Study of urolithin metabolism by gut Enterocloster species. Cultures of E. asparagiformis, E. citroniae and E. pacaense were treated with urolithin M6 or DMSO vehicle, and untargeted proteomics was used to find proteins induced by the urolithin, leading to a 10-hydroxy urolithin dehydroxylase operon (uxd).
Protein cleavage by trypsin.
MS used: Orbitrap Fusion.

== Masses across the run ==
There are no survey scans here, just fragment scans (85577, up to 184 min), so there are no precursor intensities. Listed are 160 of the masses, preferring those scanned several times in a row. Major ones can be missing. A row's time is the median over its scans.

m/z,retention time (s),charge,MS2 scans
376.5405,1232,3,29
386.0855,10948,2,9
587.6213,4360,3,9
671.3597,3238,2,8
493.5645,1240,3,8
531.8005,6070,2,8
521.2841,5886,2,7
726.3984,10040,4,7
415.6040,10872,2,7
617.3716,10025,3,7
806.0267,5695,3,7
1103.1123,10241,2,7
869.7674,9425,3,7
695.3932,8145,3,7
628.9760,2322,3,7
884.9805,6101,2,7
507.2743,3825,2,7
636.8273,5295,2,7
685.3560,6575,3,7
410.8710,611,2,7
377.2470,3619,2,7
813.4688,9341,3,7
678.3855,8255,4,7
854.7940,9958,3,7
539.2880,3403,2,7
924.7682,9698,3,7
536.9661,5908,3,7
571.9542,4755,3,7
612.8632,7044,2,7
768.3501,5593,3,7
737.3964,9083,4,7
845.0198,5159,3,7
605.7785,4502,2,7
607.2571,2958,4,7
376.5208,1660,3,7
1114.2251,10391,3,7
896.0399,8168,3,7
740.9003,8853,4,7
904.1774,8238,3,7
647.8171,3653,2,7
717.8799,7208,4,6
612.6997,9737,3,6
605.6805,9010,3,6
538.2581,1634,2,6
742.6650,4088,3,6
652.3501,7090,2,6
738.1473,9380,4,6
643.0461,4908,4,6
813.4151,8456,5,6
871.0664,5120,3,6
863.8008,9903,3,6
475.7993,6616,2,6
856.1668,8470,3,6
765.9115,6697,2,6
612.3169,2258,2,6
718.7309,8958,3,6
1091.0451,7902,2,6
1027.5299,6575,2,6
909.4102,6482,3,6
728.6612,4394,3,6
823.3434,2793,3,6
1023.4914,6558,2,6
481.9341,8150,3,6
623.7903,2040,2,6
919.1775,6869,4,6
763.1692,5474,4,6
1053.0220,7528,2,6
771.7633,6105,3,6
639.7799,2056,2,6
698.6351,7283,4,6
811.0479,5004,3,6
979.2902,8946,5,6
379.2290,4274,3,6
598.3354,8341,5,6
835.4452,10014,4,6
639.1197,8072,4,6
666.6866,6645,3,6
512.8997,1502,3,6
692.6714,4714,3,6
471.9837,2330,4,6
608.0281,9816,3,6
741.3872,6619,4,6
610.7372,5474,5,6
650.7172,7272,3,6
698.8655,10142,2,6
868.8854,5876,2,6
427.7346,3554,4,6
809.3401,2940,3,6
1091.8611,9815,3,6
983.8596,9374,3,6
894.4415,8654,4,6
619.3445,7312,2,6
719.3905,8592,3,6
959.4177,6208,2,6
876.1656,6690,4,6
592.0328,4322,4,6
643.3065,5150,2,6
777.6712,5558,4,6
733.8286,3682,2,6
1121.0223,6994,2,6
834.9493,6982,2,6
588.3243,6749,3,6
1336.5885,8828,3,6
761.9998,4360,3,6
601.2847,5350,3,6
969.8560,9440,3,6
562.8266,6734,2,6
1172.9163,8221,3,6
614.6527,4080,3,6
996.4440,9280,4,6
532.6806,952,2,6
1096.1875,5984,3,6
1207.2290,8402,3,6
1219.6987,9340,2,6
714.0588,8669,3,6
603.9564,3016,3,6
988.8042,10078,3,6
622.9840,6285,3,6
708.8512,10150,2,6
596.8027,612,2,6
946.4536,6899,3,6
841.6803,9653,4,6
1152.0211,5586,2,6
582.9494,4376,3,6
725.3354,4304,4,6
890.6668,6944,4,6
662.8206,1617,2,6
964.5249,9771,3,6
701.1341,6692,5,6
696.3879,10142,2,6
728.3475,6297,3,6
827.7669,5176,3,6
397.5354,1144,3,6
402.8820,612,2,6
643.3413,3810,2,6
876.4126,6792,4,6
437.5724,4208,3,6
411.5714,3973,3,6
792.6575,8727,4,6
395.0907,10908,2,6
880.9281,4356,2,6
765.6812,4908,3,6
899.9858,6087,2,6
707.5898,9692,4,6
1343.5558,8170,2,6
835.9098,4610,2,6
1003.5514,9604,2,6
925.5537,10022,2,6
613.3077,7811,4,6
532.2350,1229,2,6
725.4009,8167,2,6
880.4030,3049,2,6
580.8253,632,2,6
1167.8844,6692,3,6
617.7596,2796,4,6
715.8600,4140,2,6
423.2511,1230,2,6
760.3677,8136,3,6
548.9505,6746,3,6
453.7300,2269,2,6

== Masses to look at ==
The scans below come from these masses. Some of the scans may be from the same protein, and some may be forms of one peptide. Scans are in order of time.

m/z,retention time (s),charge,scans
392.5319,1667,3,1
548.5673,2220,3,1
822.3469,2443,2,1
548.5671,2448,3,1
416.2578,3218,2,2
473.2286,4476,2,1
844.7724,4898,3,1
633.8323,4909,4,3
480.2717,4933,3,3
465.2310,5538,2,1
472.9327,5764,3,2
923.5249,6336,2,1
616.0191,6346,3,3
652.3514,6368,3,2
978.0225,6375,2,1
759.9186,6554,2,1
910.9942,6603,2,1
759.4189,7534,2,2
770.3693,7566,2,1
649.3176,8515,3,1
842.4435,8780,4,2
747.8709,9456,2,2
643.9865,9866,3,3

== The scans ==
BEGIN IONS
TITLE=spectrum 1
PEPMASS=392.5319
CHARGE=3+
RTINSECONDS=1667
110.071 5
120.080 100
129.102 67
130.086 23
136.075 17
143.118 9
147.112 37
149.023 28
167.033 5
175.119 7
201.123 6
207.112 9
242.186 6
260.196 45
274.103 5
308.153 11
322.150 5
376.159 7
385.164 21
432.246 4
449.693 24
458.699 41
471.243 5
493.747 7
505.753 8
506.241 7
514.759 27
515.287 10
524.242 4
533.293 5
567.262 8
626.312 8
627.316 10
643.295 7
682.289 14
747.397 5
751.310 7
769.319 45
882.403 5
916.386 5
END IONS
Possible identities:
#1 FSDRHTGDLK - 0.99
Annotation: 110.071 imm(H), 120.080 imm(F), 129.102 y1-H2O, 130.086 y1-NH3, 147.112 y1, 207.112 a2, 242.186 y2-H2O, 260.196 y2, 274.103 internal TGD, 322.150 b5++, 432.246 y4, 449.693 b8-H2O++, 458.699 b8++, 471.243 y8++, 505.753 y9-H2O++, 506.241 b4, 514.759 y9++, 515.287 y5-H2O, 533.293 y5, 643.295 b5, 916.386 b8

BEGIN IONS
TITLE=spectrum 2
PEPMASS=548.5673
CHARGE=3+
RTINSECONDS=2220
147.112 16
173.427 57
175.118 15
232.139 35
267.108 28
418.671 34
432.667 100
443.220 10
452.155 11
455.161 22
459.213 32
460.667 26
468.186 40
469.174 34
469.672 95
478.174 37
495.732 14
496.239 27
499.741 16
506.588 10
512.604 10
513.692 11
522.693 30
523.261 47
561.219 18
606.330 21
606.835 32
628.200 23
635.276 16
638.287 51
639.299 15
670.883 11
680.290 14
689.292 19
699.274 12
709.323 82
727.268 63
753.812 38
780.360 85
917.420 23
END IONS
Possible identities:
#1 HEEAC[+58.0055]VHAADGYQR - 0.90
Annotation: 175.118 y1, 267.108 b2, 432.667 b7++, 459.213 y8++, 468.186 b8++, 499.741 y9-H2O++, 523.261 y4, 561.219 b10++, 628.200 b5, 638.287 y5, 680.290 y12-H2O++, 689.292 y12++, 699.274 a6, 709.323 y6, 727.268 b6, 753.812 y13++, 780.360 y7, 917.420 y8

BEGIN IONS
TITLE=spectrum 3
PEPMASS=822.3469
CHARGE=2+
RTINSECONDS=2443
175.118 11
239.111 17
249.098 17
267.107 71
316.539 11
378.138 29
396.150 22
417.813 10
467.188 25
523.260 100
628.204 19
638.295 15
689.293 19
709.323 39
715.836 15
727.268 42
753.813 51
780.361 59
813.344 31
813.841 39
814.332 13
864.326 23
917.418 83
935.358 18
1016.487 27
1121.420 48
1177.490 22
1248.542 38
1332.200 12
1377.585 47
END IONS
Same neutral mass as scan 2, in a different charge state, but 4 min later. Shared peaks include that scan's b6, y1, y4, y6, y7, y8, y12++ and y13++.
Possible identities:
#1 HEEAC[+58.0055]VHAADGYQR - 0.90
Annotation: 175.118 y1, 239.111 a2, 249.098 b2-H2O, 267.107 b2, 378.138 b3-H2O, 396.150 b3, 467.188 b4, 523.260 y4, 628.204 b5, 689.293 y12++, 709.323 y6, 727.268 b6, 753.813 y13++, 780.361 y7, 813.344 p-H2O++, 813.841 p-H2O++ iso1, 864.326 b7, 917.418 y8, 935.358 b8, 1016.487 y9, 1121.420 b10, 1177.490 y10, 1248.542 y11, 1377.585 y12

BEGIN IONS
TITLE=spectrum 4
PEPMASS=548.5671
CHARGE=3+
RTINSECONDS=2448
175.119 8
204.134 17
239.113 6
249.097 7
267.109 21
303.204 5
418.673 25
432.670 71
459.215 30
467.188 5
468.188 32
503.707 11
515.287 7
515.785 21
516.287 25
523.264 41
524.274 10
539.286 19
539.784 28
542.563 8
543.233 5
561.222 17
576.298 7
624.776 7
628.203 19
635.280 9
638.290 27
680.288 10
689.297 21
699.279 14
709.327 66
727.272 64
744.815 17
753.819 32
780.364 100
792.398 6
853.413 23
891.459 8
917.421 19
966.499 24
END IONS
Same neutral mass as scan 3, at another charge and at about the same time. Recurring here: that scan's b6, y1, y4, y6, y7, y8, y12++ and y13++.
Possible identities:
#1 HEEAC[+58.0055]VHAADGYQR - 0.90
Annotation: 175.119 y1, 239.113 a2, 249.097 b2-H2O, 267.109 b2, 432.670 b7++, 459.215 y8++, 467.188 b4, 468.188 b8++, 503.707 b9++, 523.264 y4, 542.563 p-H2O+++, 561.222 b10++, 624.776 y11++, 628.203 b5, 638.290 y5, 680.288 y12-H2O++, 689.297 y12++, 699.279 a6, 709.327 y6, 727.272 b6, 744.815 y13-H2O++, 753.819 y13++, 780.364 y7, 917.421 y8

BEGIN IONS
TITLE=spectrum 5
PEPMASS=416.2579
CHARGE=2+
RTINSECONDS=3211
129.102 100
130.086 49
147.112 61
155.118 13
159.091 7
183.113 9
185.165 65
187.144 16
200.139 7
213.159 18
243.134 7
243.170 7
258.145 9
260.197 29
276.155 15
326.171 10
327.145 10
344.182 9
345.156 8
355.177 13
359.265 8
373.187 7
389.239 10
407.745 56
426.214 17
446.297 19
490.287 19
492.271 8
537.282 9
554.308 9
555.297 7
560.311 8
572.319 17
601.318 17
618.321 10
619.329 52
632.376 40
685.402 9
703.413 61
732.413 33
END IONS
Possible identities:
#1 KAWSVLK - 0.99
Annotation: 129.102 y1-H2O, 130.086 y1-NH3, 147.112 y1, 159.091 imm(W), 183.113 b2-NH3, 185.165 internal VL-CO, 200.139 b2, 213.159 internal VL, 243.170 y2-NH3, 260.197 y2, 327.145 internal AWS-H2O, 345.156 internal AWS, 355.177 internal WSV-H2O, 359.265 y3, 373.187 internal WSV, 407.745 p-NH3++, 446.297 y4, 554.308 b5-H2O, 555.297 b5-NH3, 572.319 b5, 632.376 y5, 685.402 b6, 703.413 y6

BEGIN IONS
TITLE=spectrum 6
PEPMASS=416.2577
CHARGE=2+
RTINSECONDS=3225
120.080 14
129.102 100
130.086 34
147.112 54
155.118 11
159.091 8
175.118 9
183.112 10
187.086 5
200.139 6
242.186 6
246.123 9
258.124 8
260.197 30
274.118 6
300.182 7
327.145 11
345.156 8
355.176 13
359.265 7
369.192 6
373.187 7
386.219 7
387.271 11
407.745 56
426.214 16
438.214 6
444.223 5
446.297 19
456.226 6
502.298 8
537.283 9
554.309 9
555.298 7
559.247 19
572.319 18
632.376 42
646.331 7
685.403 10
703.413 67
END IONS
Same precursor as scan 5 and at about the same time. Shared peaks include scan 5's b5, b6, y1, y2, y3, y4, y5 and y6.
Possible identities:
#1 KAWSVLK - 0.99
Annotation: 129.102 y1-H2O, 130.086 y1-NH3, 147.112 y1, 159.091 imm(W), 183.112 b2-NH3, 200.139 b2, 242.186 y2-H2O, 246.123 internal WS-CO, 258.124 internal AW, 260.197 y2, 274.118 internal WS, 327.145 internal AWS-H2O, 345.156 internal AWS, 355.176 internal WSV-H2O, 359.265 y3, 369.192 b3-NH3, 373.187 internal WSV, 386.219 b3, 407.745 p-NH3++, 444.223 internal AWSV, 446.297 y4, 456.226 b4-NH3, 554.309 b5-H2O, 555.298 b5-NH3, 572.319 b5, 632.376 y5, 685.403 b6, 703.413 y6

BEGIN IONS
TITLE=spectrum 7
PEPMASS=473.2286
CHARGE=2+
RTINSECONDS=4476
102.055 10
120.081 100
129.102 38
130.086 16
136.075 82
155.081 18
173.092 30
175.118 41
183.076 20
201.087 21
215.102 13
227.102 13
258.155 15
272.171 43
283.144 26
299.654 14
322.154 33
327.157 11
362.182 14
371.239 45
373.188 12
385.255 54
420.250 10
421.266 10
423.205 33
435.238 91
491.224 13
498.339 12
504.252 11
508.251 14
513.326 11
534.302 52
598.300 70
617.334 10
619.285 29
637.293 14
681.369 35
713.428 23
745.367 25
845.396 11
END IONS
Possible identities:
#1 EAFYLM(ox)R - 0.99
Annotation: 102.055 a1, 120.081 imm(F), 136.075 imm(Y), 173.092 a2, 175.118 y1, 183.076 b2-H2O, 201.087 b2, 258.155 y2-CH4SO, 299.654 y4++, 322.154 y2, 371.239 y3-CH4SO, 373.188 y5++, 435.238 y3, 534.302 y4-CH4SO, 598.300 y4, 681.369 y5-CH4SO, 745.367 y5

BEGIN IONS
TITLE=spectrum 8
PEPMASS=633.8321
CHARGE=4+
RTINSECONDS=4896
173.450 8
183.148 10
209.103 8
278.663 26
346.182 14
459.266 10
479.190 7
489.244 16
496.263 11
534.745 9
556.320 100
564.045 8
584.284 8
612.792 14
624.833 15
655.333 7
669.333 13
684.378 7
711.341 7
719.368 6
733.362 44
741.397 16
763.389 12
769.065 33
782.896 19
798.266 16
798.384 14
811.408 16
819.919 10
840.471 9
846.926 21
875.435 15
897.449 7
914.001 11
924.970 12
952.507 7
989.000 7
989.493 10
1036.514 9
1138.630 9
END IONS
Possible identities:
#1 GGIPEDHPLNAGHVGIQVGQPIGNR - 0.90
Annotation: 278.663 y5++, 346.182 y3, 459.266 y4, 479.190 internal PEDH, 556.320 y5, 684.378 y6, 741.397 y7, 769.065 y22+++, 782.896 b16++, 840.471 y8, 846.926 b17++, 914.001 y18++, 924.970 b19++, 989.000 b20++, 989.493 b20++ iso1, 1138.630 y11

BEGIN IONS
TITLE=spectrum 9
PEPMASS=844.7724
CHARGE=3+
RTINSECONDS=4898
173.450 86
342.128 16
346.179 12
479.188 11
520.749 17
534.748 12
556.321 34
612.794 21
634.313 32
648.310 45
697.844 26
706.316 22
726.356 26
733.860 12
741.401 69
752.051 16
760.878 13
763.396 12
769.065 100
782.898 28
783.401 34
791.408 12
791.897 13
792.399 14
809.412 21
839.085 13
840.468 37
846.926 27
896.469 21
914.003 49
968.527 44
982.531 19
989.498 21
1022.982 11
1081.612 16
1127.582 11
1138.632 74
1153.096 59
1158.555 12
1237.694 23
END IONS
The same neutral mass as scan 8, in a different charge state and at about the same time. Shared peaks include that scan's b16++, b17++, y5, y7, y8, y11, y18++ and y22+++.
Possible identities:
#1 GGIPEDHPLNAGHVGIQVGQPIGNR - 0.99
Annotation: 342.128 internal PED, 479.188 internal PEDH, 556.321 y5, 648.310 b13++, 697.844 b14++, 706.316 b7, 726.356 b15++, 741.401 y7, 769.065 y22+++, 782.898 b16++, 783.401 b16++ iso1, 840.468 y8, 846.926 b17++, 896.469 b18++, 914.003 y18++, 968.527 y9, 982.531 y19++, 1081.612 y10, 1138.632 y11, 1153.096 y22++, 1158.555 b12, 1237.694 y12

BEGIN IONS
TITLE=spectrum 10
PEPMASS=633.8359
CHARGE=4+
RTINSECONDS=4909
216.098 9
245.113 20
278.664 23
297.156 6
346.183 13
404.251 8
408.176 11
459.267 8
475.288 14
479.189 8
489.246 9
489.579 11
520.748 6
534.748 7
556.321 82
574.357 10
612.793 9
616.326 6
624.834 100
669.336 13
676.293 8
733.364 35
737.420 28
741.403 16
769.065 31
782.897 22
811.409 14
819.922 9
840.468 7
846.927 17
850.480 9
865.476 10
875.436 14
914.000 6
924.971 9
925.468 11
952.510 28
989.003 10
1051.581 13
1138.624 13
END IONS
The same precursor as scan 8 and at about the same time. Shared peaks include that scan's y4, y5, y5++, y7, y8, y11, y18++ and y22+++.
Possible identities:
#1 GGIPEDHPLNAGHVGIQVGQPIGNR - 0.90
Annotation: 278.664 y5++, 346.183 y3, 459.267 y4, 479.189 internal PEDH, 556.321 y5, 741.403 y7, 769.065 y22+++, 782.897 b16++, 840.468 y8, 846.927 b17++, 865.476 y17++, 914.000 y18++, 924.971 b19++, 925.468 b19++ iso1, 989.003 b20++, 1138.624 y11

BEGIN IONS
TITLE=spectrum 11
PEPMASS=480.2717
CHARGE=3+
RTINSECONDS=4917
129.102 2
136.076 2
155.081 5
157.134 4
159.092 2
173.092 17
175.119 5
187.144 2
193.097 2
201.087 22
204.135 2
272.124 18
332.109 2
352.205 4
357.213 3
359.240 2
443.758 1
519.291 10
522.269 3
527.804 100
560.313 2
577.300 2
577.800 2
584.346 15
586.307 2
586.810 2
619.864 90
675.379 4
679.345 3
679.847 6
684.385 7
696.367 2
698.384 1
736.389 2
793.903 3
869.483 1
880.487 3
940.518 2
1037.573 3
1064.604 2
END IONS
Possible identities:
#1 AEAIPALREELAR - 0.99
Annotation: 173.092 a2, 175.119 y1, 201.087 b2, 272.124 b3, 359.240 y3, 443.758 y7++, 519.291 y9-NH3++, 527.804 y9++, 584.346 y10++, 619.864 y11++, 675.379 y12-H2O++, 684.385 y12++, 696.367 internal PALREE, 869.483 y7-NH3, 940.518 y8-NH3, 1037.573 y9-NH3

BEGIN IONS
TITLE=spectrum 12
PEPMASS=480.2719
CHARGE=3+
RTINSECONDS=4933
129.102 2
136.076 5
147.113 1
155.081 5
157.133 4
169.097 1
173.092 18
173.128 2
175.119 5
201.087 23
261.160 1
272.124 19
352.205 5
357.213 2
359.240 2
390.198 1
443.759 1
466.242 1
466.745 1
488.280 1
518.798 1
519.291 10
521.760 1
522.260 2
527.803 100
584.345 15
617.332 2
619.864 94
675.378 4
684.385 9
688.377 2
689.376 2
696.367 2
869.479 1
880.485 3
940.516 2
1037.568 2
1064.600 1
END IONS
Same precursor as scan 11 and at about the same time. The peaks in common include that scan's b3, y1, y3, y7++, y9++, y10++, y11++ and y12++.
Possible identities:
#1 AEAIPALREELAR - 0.99
Annotation: 169.097 internal PA, 173.092 a2, 175.119 y1, 201.087 b2, 272.124 b3, 359.240 y3, 443.759 y7++, 488.280 y4, 518.798 y9-H2O++, 519.291 y9-NH3++, 527.803 y9++, 584.345 y10++, 619.864 y11++, 675.378 y12-H2O++, 684.385 y12++, 696.367 internal PALREE, 869.479 y7-NH3, 940.516 y8-NH3, 1037.568 y9-NH3

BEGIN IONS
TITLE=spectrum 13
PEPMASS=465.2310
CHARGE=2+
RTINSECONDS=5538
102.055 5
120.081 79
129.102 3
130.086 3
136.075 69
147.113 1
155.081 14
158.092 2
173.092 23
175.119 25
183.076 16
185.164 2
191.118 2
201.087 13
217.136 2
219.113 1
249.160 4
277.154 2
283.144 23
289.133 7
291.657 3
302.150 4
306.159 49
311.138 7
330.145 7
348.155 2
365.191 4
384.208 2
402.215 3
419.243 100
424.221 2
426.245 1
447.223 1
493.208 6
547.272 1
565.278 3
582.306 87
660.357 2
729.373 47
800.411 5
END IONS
Compared with scan 7, this peptide measures about 16.00 Da lighter. Recurring here: that scan's b2 and y1. Moved by the same mass, divided by the ion's charge: that scan's y2 to 306.159, y3 to 419.243, y4 to 582.306, y4++ to 291.657, y5 to 729.373.
Possible identities:
#1 EAFYLMR - 0.99
Annotation: 102.055 a1, 120.081 imm(F), 136.075 imm(Y), 158.092 y1-NH3, 173.092 a2, 175.119 y1, 183.076 b2-H2O, 191.118 internal AF-CO, 201.087 b2, 219.113 internal AF, 249.160 internal YL-CO, 277.154 internal YL, 283.144 y4-NH3++, 289.133 y2-NH3, 291.657 y4++, 306.159 y2, 311.138 internal FY, 330.145 b3-H2O, 348.155 b3, 365.191 y5++, 402.215 y3-NH3, 419.243 y3, 424.221 internal FYL, 493.208 b4-H2O, 565.278 y4-NH3, 582.306 y4, 729.373 y5, 800.411 y6

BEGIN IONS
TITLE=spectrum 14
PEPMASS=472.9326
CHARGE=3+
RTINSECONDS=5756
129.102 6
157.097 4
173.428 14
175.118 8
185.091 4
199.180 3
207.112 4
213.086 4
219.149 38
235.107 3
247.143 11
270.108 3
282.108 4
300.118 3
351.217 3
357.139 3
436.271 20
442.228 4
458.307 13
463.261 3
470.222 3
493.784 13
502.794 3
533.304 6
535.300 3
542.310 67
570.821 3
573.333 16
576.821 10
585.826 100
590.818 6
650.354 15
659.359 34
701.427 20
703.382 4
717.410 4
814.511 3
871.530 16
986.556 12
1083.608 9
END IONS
Possible identities:
#1 VFSPDGLKDALVR - 0.99
Annotation: 157.097 internal SP-CO, 175.118 y1, 185.091 internal SP, 207.112 internal FS-CO, 213.086 internal PD, 219.149 a2, 235.107 internal FS, 247.143 b2, 270.108 internal PDG, 282.108 internal SPD-H2O, 300.118 internal SPD, 351.217 y6++, 357.139 internal SPDG, 436.271 y8++, 458.307 y4, 493.784 y9++, 533.304 y10-H2O++, 542.310 y10++, 573.333 y5, 576.821 y11-H2O++, 585.826 y11++, 650.354 y12-H2O++, 659.359 y12++, 701.427 y6, 814.511 y7, 871.530 y8, 986.556 y9, 1083.608 y10

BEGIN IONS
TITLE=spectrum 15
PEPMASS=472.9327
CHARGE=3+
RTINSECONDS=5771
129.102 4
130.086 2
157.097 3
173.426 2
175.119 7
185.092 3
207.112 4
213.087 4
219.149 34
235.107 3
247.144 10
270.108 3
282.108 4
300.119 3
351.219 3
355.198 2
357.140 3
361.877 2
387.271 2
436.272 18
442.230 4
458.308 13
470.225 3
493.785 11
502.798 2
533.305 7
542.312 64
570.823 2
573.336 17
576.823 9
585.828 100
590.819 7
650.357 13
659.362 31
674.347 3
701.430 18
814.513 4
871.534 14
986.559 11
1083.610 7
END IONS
The same precursor as scan 14 and at about the same time. Shared peaks include that scan's y8, y8++, y9, y9++, y10, y10++, y11++ and y12++.
Possible identities:
#1 VFSPDGLKDALVR - 0.99
Annotation: 157.097 internal SP-CO, 175.119 y1, 185.092 internal SP, 207.112 internal FS-CO, 213.087 internal PD, 219.149 a2, 235.107 internal FS, 247.144 b2, 270.108 internal PDG, 282.108 internal SPD-H2O, 300.119 internal SPD, 351.219 y6++, 357.140 internal SPDG, 361.877 y10+++, 387.271 y3, 436.272 y8++, 458.308 y4, 493.785 y9++, 533.305 y10-H2O++, 542.312 y10++, 573.336 y5, 576.823 y11-H2O++, 585.828 y11++, 650.357 y12-H2O++, 659.362 y12++, 701.430 y6, 814.513 y7, 871.534 y8, 986.559 y9, 1083.610 y10

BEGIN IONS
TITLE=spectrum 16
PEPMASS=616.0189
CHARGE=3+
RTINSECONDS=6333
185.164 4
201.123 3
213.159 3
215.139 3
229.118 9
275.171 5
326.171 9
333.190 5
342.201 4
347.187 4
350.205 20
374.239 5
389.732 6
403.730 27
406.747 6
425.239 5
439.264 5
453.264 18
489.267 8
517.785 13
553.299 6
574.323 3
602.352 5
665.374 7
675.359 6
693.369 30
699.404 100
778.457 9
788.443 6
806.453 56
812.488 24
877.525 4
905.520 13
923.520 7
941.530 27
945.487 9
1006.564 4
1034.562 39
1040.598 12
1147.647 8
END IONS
Possible identities:
#1 EGRPGPVLVELPLDVQK - 0.99
Annotation: 185.164 internal VL-CO, 201.123 internal VE-CO, 213.159 internal VL, 229.118 internal VE, 275.171 y2, 326.171 internal PLD, 342.201 internal LVE, 347.187 b7++, 350.205 y6++, 374.239 y3, 403.730 b8++, 406.747 y7++, 425.239 internal PLDV, 453.264 b9++, 489.267 y4, 517.785 b10++, 553.299 internal PLDVQ, 574.323 b11++, 602.352 y5, 665.374 a7, 675.359 b7-H2O, 693.369 b7, 699.404 y6, 778.457 a8, 788.443 b8-H2O, 806.453 b8, 812.488 y7, 877.525 a9, 905.520 b9, 923.520 y8-H2O, 941.530 y8, 1006.564 a10, 1034.562 b10, 1040.598 y9, 1147.647 b11

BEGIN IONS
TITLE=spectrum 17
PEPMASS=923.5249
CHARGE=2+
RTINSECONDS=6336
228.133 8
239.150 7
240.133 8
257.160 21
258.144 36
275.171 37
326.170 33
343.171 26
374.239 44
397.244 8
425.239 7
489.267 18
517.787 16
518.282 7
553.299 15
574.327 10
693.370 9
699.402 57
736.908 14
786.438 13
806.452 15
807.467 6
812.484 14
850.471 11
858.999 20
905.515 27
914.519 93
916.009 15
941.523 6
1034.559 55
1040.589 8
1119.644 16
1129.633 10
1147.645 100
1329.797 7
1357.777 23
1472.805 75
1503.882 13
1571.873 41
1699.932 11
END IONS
Same neutral mass as scan 16, in a different charge state and at about the same time. Recurring here: scan 16's b11++, y2, y3, y4, y6, y7, y8 and y9.
Possible identities:
#1 EGRPGPVLVELPLDVQK - 0.99
Annotation: 228.133 internal VQ, 257.160 y2-H2O, 258.144 y2-NH3, 275.171 y2, 326.170 internal PLD, 343.171 b3, 374.239 y3, 425.239 internal PLDV, 489.267 y4, 517.787 b10++, 553.299 internal PLDVQ, 574.327 b11++, 693.370 b7, 699.402 y6, 736.908 b14++, 786.438 b15++, 806.452 b8, 812.484 y7, 850.471 b16++, 858.999 y16++, 905.515 b9, 914.519 p-H2O++, 941.523 y8, 1034.559 b10, 1040.589 y9, 1119.644 a11, 1129.633 b11-H2O, 1147.645 b11, 1357.777 b13, 1472.805 b14, 1503.882 y14, 1571.873 b15, 1699.932 b16

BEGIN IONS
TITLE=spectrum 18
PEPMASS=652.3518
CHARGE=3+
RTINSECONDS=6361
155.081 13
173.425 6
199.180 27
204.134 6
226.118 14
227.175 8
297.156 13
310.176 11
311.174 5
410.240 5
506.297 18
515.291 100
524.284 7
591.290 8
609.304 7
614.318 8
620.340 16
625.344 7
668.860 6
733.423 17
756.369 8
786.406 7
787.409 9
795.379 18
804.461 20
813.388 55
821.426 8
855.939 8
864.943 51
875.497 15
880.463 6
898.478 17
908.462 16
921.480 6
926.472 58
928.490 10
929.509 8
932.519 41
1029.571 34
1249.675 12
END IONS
Possible identities:
#1 EGIHTAFGIPGAAINPVYK - 0.99
Annotation: 155.081 internal PG, 226.118 internal PGA, 297.156 internal PGAA, 310.176 y2, 311.174 internal NPV, 410.240 internal PGAAI, 506.297 y4, 515.291 y10++, 524.284 internal PGAAIN, 591.290 b6-H2O, 609.304 b6, 620.340 y5, 733.423 y6, 756.369 b7, 795.379 b8-H2O, 804.461 y7, 813.388 b8, 875.497 y8, 898.478 a9, 908.462 b9-H2O, 926.472 b9, 932.519 y9, 1029.571 y10

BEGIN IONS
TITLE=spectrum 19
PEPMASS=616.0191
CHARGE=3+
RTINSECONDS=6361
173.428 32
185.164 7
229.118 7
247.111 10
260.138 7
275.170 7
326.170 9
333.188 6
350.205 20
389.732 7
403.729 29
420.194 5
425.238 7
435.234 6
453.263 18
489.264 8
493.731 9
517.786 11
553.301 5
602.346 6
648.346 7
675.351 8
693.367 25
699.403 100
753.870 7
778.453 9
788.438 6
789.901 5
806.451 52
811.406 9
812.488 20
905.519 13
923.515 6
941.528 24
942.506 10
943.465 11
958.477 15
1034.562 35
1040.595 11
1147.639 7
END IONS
The same neutral mass as scan 17, in a different charge state and at about the same time. The peaks in common include that scan's b10++, b11, y2, y4, y6, y7, y8 and y9.
Possible identities:
#1 EGRPGPVLVELPLDVQK - 0.99
Annotation: 229.118 internal VE, 275.170 y2, 326.170 internal PLD, 350.205 y6++, 403.729 b8++, 425.238 internal PLDV, 453.263 b9++, 489.264 y4, 517.786 b10++, 553.301 internal PLDVQ, 602.346 y5, 675.351 b7-H2O, 693.367 b7, 699.403 y6, 778.453 a8, 788.438 b8-H2O, 806.451 b8, 812.488 y7, 905.519 b9, 923.515 y8-H2O, 941.528 y8, 1034.562 b10, 1040.595 y9, 1147.639 b11

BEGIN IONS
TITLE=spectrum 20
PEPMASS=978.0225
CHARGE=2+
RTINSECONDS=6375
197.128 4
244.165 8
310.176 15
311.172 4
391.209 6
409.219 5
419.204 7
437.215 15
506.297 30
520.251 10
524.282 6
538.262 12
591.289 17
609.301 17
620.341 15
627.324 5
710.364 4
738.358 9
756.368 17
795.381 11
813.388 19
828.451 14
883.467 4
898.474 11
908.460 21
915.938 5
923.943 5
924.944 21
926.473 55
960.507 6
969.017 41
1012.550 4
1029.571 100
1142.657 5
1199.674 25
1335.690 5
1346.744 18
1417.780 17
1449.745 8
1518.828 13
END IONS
Same neutral mass as scan 18, in a different charge state and at about the same time. Shared peaks include scan 18's b6, b7, b8, b9, y2, y4, y5 and y10.
Possible identities:
#1 EGIHTAFGIPGAAINPVYK - 0.99
Annotation: 197.128 internal PV, 310.176 y2, 311.172 internal NPV, 409.219 a4, 419.204 b4-H2O, 437.215 b4, 506.297 y4, 520.251 b5-H2O, 524.282 internal PGAAIN, 538.262 b5, 591.289 b6-H2O, 609.301 b6, 620.341 y5, 738.358 b7-H2O, 756.368 b7, 795.381 b8-H2O, 813.388 b8, 828.451 y16++, 898.474 a9, 908.460 b9-H2O, 926.473 b9, 969.017 p-H2O++, 1012.550 y10-NH3, 1029.571 y10, 1142.657 y11, 1199.674 y12, 1346.744 y13, 1417.780 y14, 1449.745 b15, 1518.828 y15

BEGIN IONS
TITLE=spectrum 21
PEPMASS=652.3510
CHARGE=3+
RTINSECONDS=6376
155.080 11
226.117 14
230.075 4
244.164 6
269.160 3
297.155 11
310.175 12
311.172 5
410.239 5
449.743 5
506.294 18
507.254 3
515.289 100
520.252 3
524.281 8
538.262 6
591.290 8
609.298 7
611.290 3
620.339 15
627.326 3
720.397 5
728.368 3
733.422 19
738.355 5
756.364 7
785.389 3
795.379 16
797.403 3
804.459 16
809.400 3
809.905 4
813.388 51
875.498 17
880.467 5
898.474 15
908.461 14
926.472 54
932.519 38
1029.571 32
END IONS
The same neutral mass as scan 20, at another charge and at about the same time. Recurring here: that scan's b6, b7, b8, b9, y2, y4, y5 and y10.
Possible identities:
#1 EGIHTAFGIPGAAINPVYK - 0.99
Annotation: 155.080 internal PG, 226.117 internal PGA, 297.155 internal PGAA, 310.175 y2, 311.172 internal NPV, 410.239 internal PGAAI, 506.294 y4, 515.289 y10++, 520.252 b5-H2O, 524.281 internal PGAAIN, 538.262 b5, 591.290 b6-H2O, 609.298 b6, 620.339 y5, 728.368 a7, 733.422 y6, 738.355 b7-H2O, 756.364 b7, 785.389 a8, 795.379 b8-H2O, 804.459 y7, 813.388 b8, 875.498 y8, 898.474 a9, 908.461 b9-H2O, 926.472 b9, 932.519 y9, 1029.571 y10

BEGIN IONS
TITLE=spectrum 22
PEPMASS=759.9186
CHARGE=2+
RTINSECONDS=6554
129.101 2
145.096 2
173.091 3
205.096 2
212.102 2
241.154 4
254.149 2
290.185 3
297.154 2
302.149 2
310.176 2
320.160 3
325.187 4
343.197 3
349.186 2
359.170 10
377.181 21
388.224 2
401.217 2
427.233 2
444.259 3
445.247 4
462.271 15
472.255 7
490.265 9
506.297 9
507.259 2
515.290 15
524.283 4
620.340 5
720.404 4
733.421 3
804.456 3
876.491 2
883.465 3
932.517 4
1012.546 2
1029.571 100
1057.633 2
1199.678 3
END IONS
Relative to scan 20, this peptide measures about 436.21 Da lighter. Recurring here: that scan's y2, y4, y5, y10 and y12. Shifted by that mass: that scan's b6 to 173.091 (b2 here), b7 to 320.160 (b3 here), b8 to 377.181 (b4 here), b9 to 490.265 (b5 here).
Possible identities:
#1 TAFGIPGAAINPVYK - 0.99
Annotation: 129.101 y1-H2O, 145.096 a2, 173.091 b2, 205.096 internal FG, 212.102 internal NP, 297.154 internal PGAA, 302.149 b3-H2O, 310.176 y2, 320.160 b3, 325.187 internal INP, 349.186 a4, 359.170 b4-H2O, 377.181 b4, 462.271 a5, 472.255 b5-H2O, 490.265 b5, 506.297 y4, 515.290 y10++, 524.283 internal PGAAIN, 620.340 y5, 733.421 y6, 804.456 y7, 932.517 y9, 1012.546 y10-NH3, 1029.571 y10, 1199.678 y12

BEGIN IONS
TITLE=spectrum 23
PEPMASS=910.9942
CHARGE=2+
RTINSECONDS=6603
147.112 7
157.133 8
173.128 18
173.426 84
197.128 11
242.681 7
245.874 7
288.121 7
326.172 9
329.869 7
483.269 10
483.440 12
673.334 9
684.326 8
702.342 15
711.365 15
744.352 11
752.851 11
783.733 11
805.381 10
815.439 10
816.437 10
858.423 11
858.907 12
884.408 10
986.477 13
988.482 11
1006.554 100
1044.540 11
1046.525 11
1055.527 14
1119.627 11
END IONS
Possible identities:
#1 LAEM(ox)LQIPVVTTYQAK - 0.80
Annotation: 147.112 y1, 157.133 a2, 684.326 b6-H2O, 702.342 b6, 711.365 y6, 815.439 b7, 816.437 b7 iso1, 1006.554 y9, 1119.627 y10

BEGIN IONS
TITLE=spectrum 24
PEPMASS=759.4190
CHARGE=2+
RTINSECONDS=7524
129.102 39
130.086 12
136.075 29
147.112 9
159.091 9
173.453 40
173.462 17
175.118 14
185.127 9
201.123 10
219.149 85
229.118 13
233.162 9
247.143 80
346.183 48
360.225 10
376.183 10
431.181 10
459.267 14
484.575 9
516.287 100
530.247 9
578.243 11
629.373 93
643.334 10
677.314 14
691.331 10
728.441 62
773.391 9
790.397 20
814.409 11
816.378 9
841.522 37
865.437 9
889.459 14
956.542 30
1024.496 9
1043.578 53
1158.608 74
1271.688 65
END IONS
Possible identities:
#1 VFLDSDLVIGIGNR - 0.99
Annotation: 175.118 y1, 201.123 internal LD-CO, 219.149 a2, 229.118 internal LD, 247.143 b2, 346.183 y3, 360.225 b3, 376.183 internal FLD, 459.267 y4, 516.287 y5, 629.373 y6, 677.314 b6, 728.441 y7, 790.397 b7, 841.522 y8, 889.459 b8, 956.542 y9, 1043.578 y10, 1158.608 y11, 1271.688 y12

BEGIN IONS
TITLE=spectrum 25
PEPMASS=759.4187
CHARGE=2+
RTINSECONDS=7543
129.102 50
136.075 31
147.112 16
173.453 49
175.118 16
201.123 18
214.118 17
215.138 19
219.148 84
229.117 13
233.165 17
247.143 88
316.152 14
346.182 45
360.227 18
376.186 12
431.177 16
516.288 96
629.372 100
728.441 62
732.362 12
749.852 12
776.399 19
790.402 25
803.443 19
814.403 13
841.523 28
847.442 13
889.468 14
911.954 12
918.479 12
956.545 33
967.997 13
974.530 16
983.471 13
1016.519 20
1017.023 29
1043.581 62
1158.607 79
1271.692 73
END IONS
Same precursor as scan 24 and at about the same time. Recurring here: that scan's y5, y6, y7, y8, y9, y10, y11 and y12.
Possible identities:
#1 VFLDSDLVIGIGNR - 0.99
Annotation: 175.118 y1, 201.123 internal LD-CO, 219.148 a2, 229.117 internal LD, 247.143 b2, 316.152 internal LDS, 346.182 y3, 360.227 b3, 376.186 internal FLD, 431.177 internal LDSD, 516.288 y5, 629.372 y6, 728.441 y7, 790.402 b7, 841.523 y8, 889.468 b8, 956.545 y9, 1043.581 y10, 1158.607 y11, 1271.692 y12

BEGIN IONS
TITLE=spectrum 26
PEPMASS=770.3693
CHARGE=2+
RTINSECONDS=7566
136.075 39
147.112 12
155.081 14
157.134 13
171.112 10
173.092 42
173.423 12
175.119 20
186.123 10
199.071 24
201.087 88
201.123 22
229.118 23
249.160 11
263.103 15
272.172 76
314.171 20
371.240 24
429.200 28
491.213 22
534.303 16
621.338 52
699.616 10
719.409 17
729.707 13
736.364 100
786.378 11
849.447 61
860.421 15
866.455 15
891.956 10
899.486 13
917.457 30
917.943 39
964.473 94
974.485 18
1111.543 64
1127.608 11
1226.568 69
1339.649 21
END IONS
Possible identities:
#1 AELDFDIDSYVPR - 0.99
Annotation: 136.075 imm(Y), 173.092 a2, 175.119 y1, 201.087 b2, 201.123 internal LD-CO, 229.118 internal LD, 263.103 internal DF, 272.172 y2, 314.171 b3, 371.240 y3, 429.200 b4, 491.213 internal LDFD, 534.303 y4, 621.338 y5, 736.364 y6, 849.447 y7, 964.473 y8, 1111.543 y9, 1226.568 y10, 1339.649 y11

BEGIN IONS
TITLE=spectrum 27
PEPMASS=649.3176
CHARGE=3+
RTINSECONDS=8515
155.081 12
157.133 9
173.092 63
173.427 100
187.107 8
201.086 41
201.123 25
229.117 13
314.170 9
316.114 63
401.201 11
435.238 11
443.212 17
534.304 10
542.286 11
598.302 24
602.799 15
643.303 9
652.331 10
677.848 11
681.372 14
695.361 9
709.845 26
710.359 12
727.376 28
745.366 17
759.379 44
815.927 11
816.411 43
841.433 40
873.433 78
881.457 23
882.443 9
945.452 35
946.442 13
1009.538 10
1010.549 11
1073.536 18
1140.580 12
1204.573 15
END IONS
Compared with scan 7, this peptide measures about 1000.49 Da heavier. The peaks in common include scan 7's y3, y4 and y5. Moved by the same mass, divided by the ion's charge: scan 7's y5++ to 873.433 (y14++ here).
Possible identities:
#1 AEDIVDVMKEAFYLM(ox)R - 0.99
Annotation: 173.092 a2, 201.086 b2, 201.123 internal DI-CO, 229.117 internal DI, 314.170 internal VDV, 316.114 b3, 435.238 y3, 443.212 internal DIVD, 534.304 y4-CH4SO, 598.302 y4, 602.799 y9++, 643.303 b6, 652.331 y10++, 677.848 y11-CH4SO++, 681.372 y5-CH4SO, 709.845 y11++, 727.376 y12-CH4SO++, 745.366 y5, 759.379 y12++, 815.927 y13++, 816.411 y6, 841.433 y14-CH4SO++, 873.433 y14++, 881.457 y7-CH4SO, 945.452 y7, 1073.536 y8, 1140.580 y9-CH4SO, 1204.573 y9

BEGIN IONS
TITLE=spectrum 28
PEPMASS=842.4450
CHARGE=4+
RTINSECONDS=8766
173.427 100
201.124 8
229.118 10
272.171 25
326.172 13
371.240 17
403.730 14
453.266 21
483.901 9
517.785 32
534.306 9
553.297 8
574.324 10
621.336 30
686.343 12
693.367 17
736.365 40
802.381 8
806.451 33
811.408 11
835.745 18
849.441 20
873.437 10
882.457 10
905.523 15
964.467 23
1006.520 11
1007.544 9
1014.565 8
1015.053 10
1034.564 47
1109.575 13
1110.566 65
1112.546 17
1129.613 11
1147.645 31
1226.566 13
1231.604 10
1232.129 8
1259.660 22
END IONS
Against scan 19, the neutral mass is about 1520.72 Da heavier. The peaks in common include scan 19's b7, b8, b8++, b9, b9++, b10, b10++ and b11. Shifted by that mass, divided by the ion's charge: that scan's y6++ to 1110.566 (y19++ here).
Possible identities:
#1 EGRPGPVLVELPLDVQKAELDFDIDSYVPR - 0.90
Annotation: 201.124 internal VE-CO, 229.118 internal VE, 272.171 y2, 326.172 internal PLD, 371.240 y3, 403.730 b8++, 453.266 b9++, 517.785 b10++, 534.306 y4, 553.297 internal PLDVQ, 574.324 b11++, 621.336 y5, 693.367 b7, 736.365 y6, 806.451 b8, 849.441 y7, 905.523 b9, 964.467 y8, 1014.565 b19++, 1034.564 b10, 1110.566 y19++, 1147.645 b11, 1226.566 y10, 1231.604 y21++, 1259.660 b23++

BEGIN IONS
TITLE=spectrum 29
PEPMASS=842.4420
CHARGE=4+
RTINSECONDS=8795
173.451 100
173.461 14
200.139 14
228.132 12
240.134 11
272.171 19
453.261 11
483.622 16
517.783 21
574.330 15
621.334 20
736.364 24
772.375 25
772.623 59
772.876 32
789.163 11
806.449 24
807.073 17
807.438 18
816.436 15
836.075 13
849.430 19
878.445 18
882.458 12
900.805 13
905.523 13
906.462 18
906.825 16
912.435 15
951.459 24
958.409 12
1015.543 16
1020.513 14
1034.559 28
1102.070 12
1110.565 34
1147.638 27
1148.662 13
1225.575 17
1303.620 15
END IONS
Same precursor as scan 28 and at about the same time. The peaks in common include that scan's b10++, b11, b11++, y2, y5, y6, y7 and y19++.
Possible identities:
#1 EGRPGPVLVELPLDVQKAELDFDIDSYVPR - 0.90
Annotation: 272.171 y2, 453.261 b9++, 517.783 b10++, 574.330 b11++, 621.334 y5, 736.364 y6, 806.449 b8, 849.430 y7, 905.523 b9, 1034.559 b10, 1110.565 y19++, 1147.638 b11

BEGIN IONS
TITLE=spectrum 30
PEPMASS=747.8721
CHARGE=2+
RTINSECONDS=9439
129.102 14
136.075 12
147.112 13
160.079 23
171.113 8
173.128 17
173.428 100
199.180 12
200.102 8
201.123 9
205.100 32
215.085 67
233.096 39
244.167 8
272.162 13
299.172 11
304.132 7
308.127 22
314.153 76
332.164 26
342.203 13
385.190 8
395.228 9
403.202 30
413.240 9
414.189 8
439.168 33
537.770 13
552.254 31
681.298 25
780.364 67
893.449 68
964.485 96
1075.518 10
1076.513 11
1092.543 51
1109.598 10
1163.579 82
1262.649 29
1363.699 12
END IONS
Possible identities:
#1 MTVAQAIVEIMC[+58.0055]K - 0.90
Annotation: 129.102 y1-H2O, 147.112 y1, 171.113 internal VA, 173.128 internal TV-CO, 200.102 internal AQ, 201.123 internal TV, 205.100 a2, 215.085 b2-H2O, 233.096 b2, 272.162 internal TVA, 299.172 internal VAQ, 308.127 y2, 314.153 b3-H2O, 332.164 b3, 342.203 internal IVE, 385.190 b4-H2O, 403.202 b4, 413.240 internal AIVE, 439.168 y3, 537.770 y9-H2O++, 552.254 y4, 681.298 y5, 780.364 y6, 893.449 y7, 964.485 y8, 1075.518 y9-NH3, 1076.513 y9-NH3 iso1, 1092.543 y9, 1163.579 y10, 1262.649 y11, 1363.699 y12

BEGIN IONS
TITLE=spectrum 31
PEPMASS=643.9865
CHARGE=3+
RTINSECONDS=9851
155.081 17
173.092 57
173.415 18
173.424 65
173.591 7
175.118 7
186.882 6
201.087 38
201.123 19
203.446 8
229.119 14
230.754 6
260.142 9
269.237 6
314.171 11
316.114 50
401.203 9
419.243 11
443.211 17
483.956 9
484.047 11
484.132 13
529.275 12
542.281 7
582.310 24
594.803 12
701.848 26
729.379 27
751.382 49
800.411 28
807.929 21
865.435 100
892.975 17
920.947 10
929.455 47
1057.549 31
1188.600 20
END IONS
Against scan 27, this peptide measures about 15.99 Da lighter. The peaks in common include scan 27's b2 and b3. Moved by the same mass: that scan's y3 to 419.243, y4 to 582.310, y5 to 729.379, y6 to 800.411, y7 to 929.455.
Possible identities:
#1 AEDIVDVMKEAFYLMR - 0.99
Annotation: 173.092 a2, 175.118 y1, 201.087 b2, 201.123 internal DI-CO, 229.119 internal DI, 260.142 internal MK, 314.171 internal VDV, 316.114 b3, 419.243 y3, 443.211 internal DIVD, 529.275 y8++, 582.310 y4, 594.803 y9++, 701.848 y11++, 729.379 y5, 751.382 y12++, 800.411 y6, 807.929 y13++, 865.435 y14++, 920.947 y15-H2O++, 929.455 y7, 1057.549 y8, 1188.600 y9

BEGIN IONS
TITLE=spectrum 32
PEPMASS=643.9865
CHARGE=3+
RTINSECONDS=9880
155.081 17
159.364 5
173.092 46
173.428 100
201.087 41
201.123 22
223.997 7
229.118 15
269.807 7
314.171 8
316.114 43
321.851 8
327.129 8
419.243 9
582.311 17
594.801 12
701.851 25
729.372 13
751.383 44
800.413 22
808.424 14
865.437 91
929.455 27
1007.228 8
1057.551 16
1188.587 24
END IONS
The same precursor as scan 31 and at about the same time. Shared peaks include scan 31's y6, y7, y8, y9, y9++, y11++, y12++ and y14++.
Possible identities:
#1 AEDIVDVMKEAFYLMR - 0.99
Annotation: 173.092 a2, 201.087 b2, 201.123 internal DI-CO, 229.118 internal DI, 314.171 internal VDV, 316.114 b3, 419.243 y3, 582.311 y4, 594.801 y9++, 701.851 y11++, 729.372 y5, 751.383 y12++, 800.413 y6, 865.437 y14++, 929.455 y7, 1057.551 y8, 1188.587 y9

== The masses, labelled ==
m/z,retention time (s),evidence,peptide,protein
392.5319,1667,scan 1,FSDRHTGDLK,a variant or close relative of Glyoxylate carboligase (A0AA41K554)
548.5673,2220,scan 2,HEEAC[+58.0055]VHAADGYQR,Glyoxylate carboligase (A0AA41K554)
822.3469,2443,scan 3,HEEAC[+58.0055]VHAADGYQR,Glyoxylate carboligase (A0AA41K554)
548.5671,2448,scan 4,HEEAC[+58.0055]VHAADGYQR,Glyoxylate carboligase (A0AA41K554)
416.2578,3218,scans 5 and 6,KAWSVLK,Glyoxylate carboligase (A0AA41K554)
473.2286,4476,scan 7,EAFYLM(ox)R,Glyoxylate carboligase (A0AA41K554)
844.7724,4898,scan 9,GGIPEDHPLNAGHVGIQVGQPIGNR,a variant or close relative of Glyoxylate carboligase (A0AA41K554)
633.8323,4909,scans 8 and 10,GGIPEDHPLNAGHVGIQVGQPIGNR,a variant or close relative of Glyoxylate carboligase (A0AA41K554)
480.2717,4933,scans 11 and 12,AEAIPALREELAR,a variant or close relative of Glyoxylate carboligase (A0AA41K554)
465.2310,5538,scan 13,EAFYLMR,Glyoxylate carboligase (A0AA41K554)
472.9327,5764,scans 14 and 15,VFSPDGLKDALVR,a variant or close relative of Glyoxylate carboligase (A0AA41K554)
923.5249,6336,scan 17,EGRPGPVLVELPLDVQK,Glyoxylate carboligase (A0AA41K554)
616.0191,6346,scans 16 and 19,EGRPGPVLVELPLDVQK,Glyoxylate carboligase (A0AA41K554)
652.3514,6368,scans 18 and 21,EGIHTAFGIPGAAINPVYK,Glyoxylate carboligase (A0AA41K554)
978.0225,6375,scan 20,EGIHTAFGIPGAAINPVYK,Glyoxylate carboligase (A0AA41K554)
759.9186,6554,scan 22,TAFGIPGAAINPVYK,Glyoxylate carboligase (A0AA41K554)
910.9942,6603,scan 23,LAEM(ox)LQIPVVTTYQAK (uncertain),"a variant or close relative of Glyoxylate carboligase (A0AA41K554), if the peptide is right"
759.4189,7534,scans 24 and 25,VFLDSDLVIGIGNR,a variant or close relative of Glyoxylate carboligase (A0AA41K554)
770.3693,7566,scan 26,AELDFDIDSYVPR,a variant or close relative of Glyoxylate carboligase (A0AA41K554)
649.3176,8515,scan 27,AEDIVDVMKEAFYLM(ox)R,Glyoxylate carboligase (A0AA41K554)
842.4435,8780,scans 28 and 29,EGRPGPVLVELPLDVQKAELDFDIDSYVPR,a variant or close relative of Glyoxylate carboligase (A0AA41K554)
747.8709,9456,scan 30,MTVAQAIVEIMC[+58.0055]K,Glyoxylate carboligase (A0AA41K554)
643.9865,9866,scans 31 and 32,AEDIVDVMKEAFYLMR,Glyoxylate carboligase (A0AA41K554)

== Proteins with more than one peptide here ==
- Scans 1, 2, 3, 4, 5, 6, 7, 8, 9, 10, 11, 12, 13, 14, 15, 16, 17, 18, 19, 20, 21, 22, 24, 25, 26, 27, 28, 29, 30, 31 and 32: 15 peptides of Glyoxylate carboligase (ABID13_002831, A0AA41K554, Enterocloster citroniae) or of its close relatives. Scan 23 may belong here too.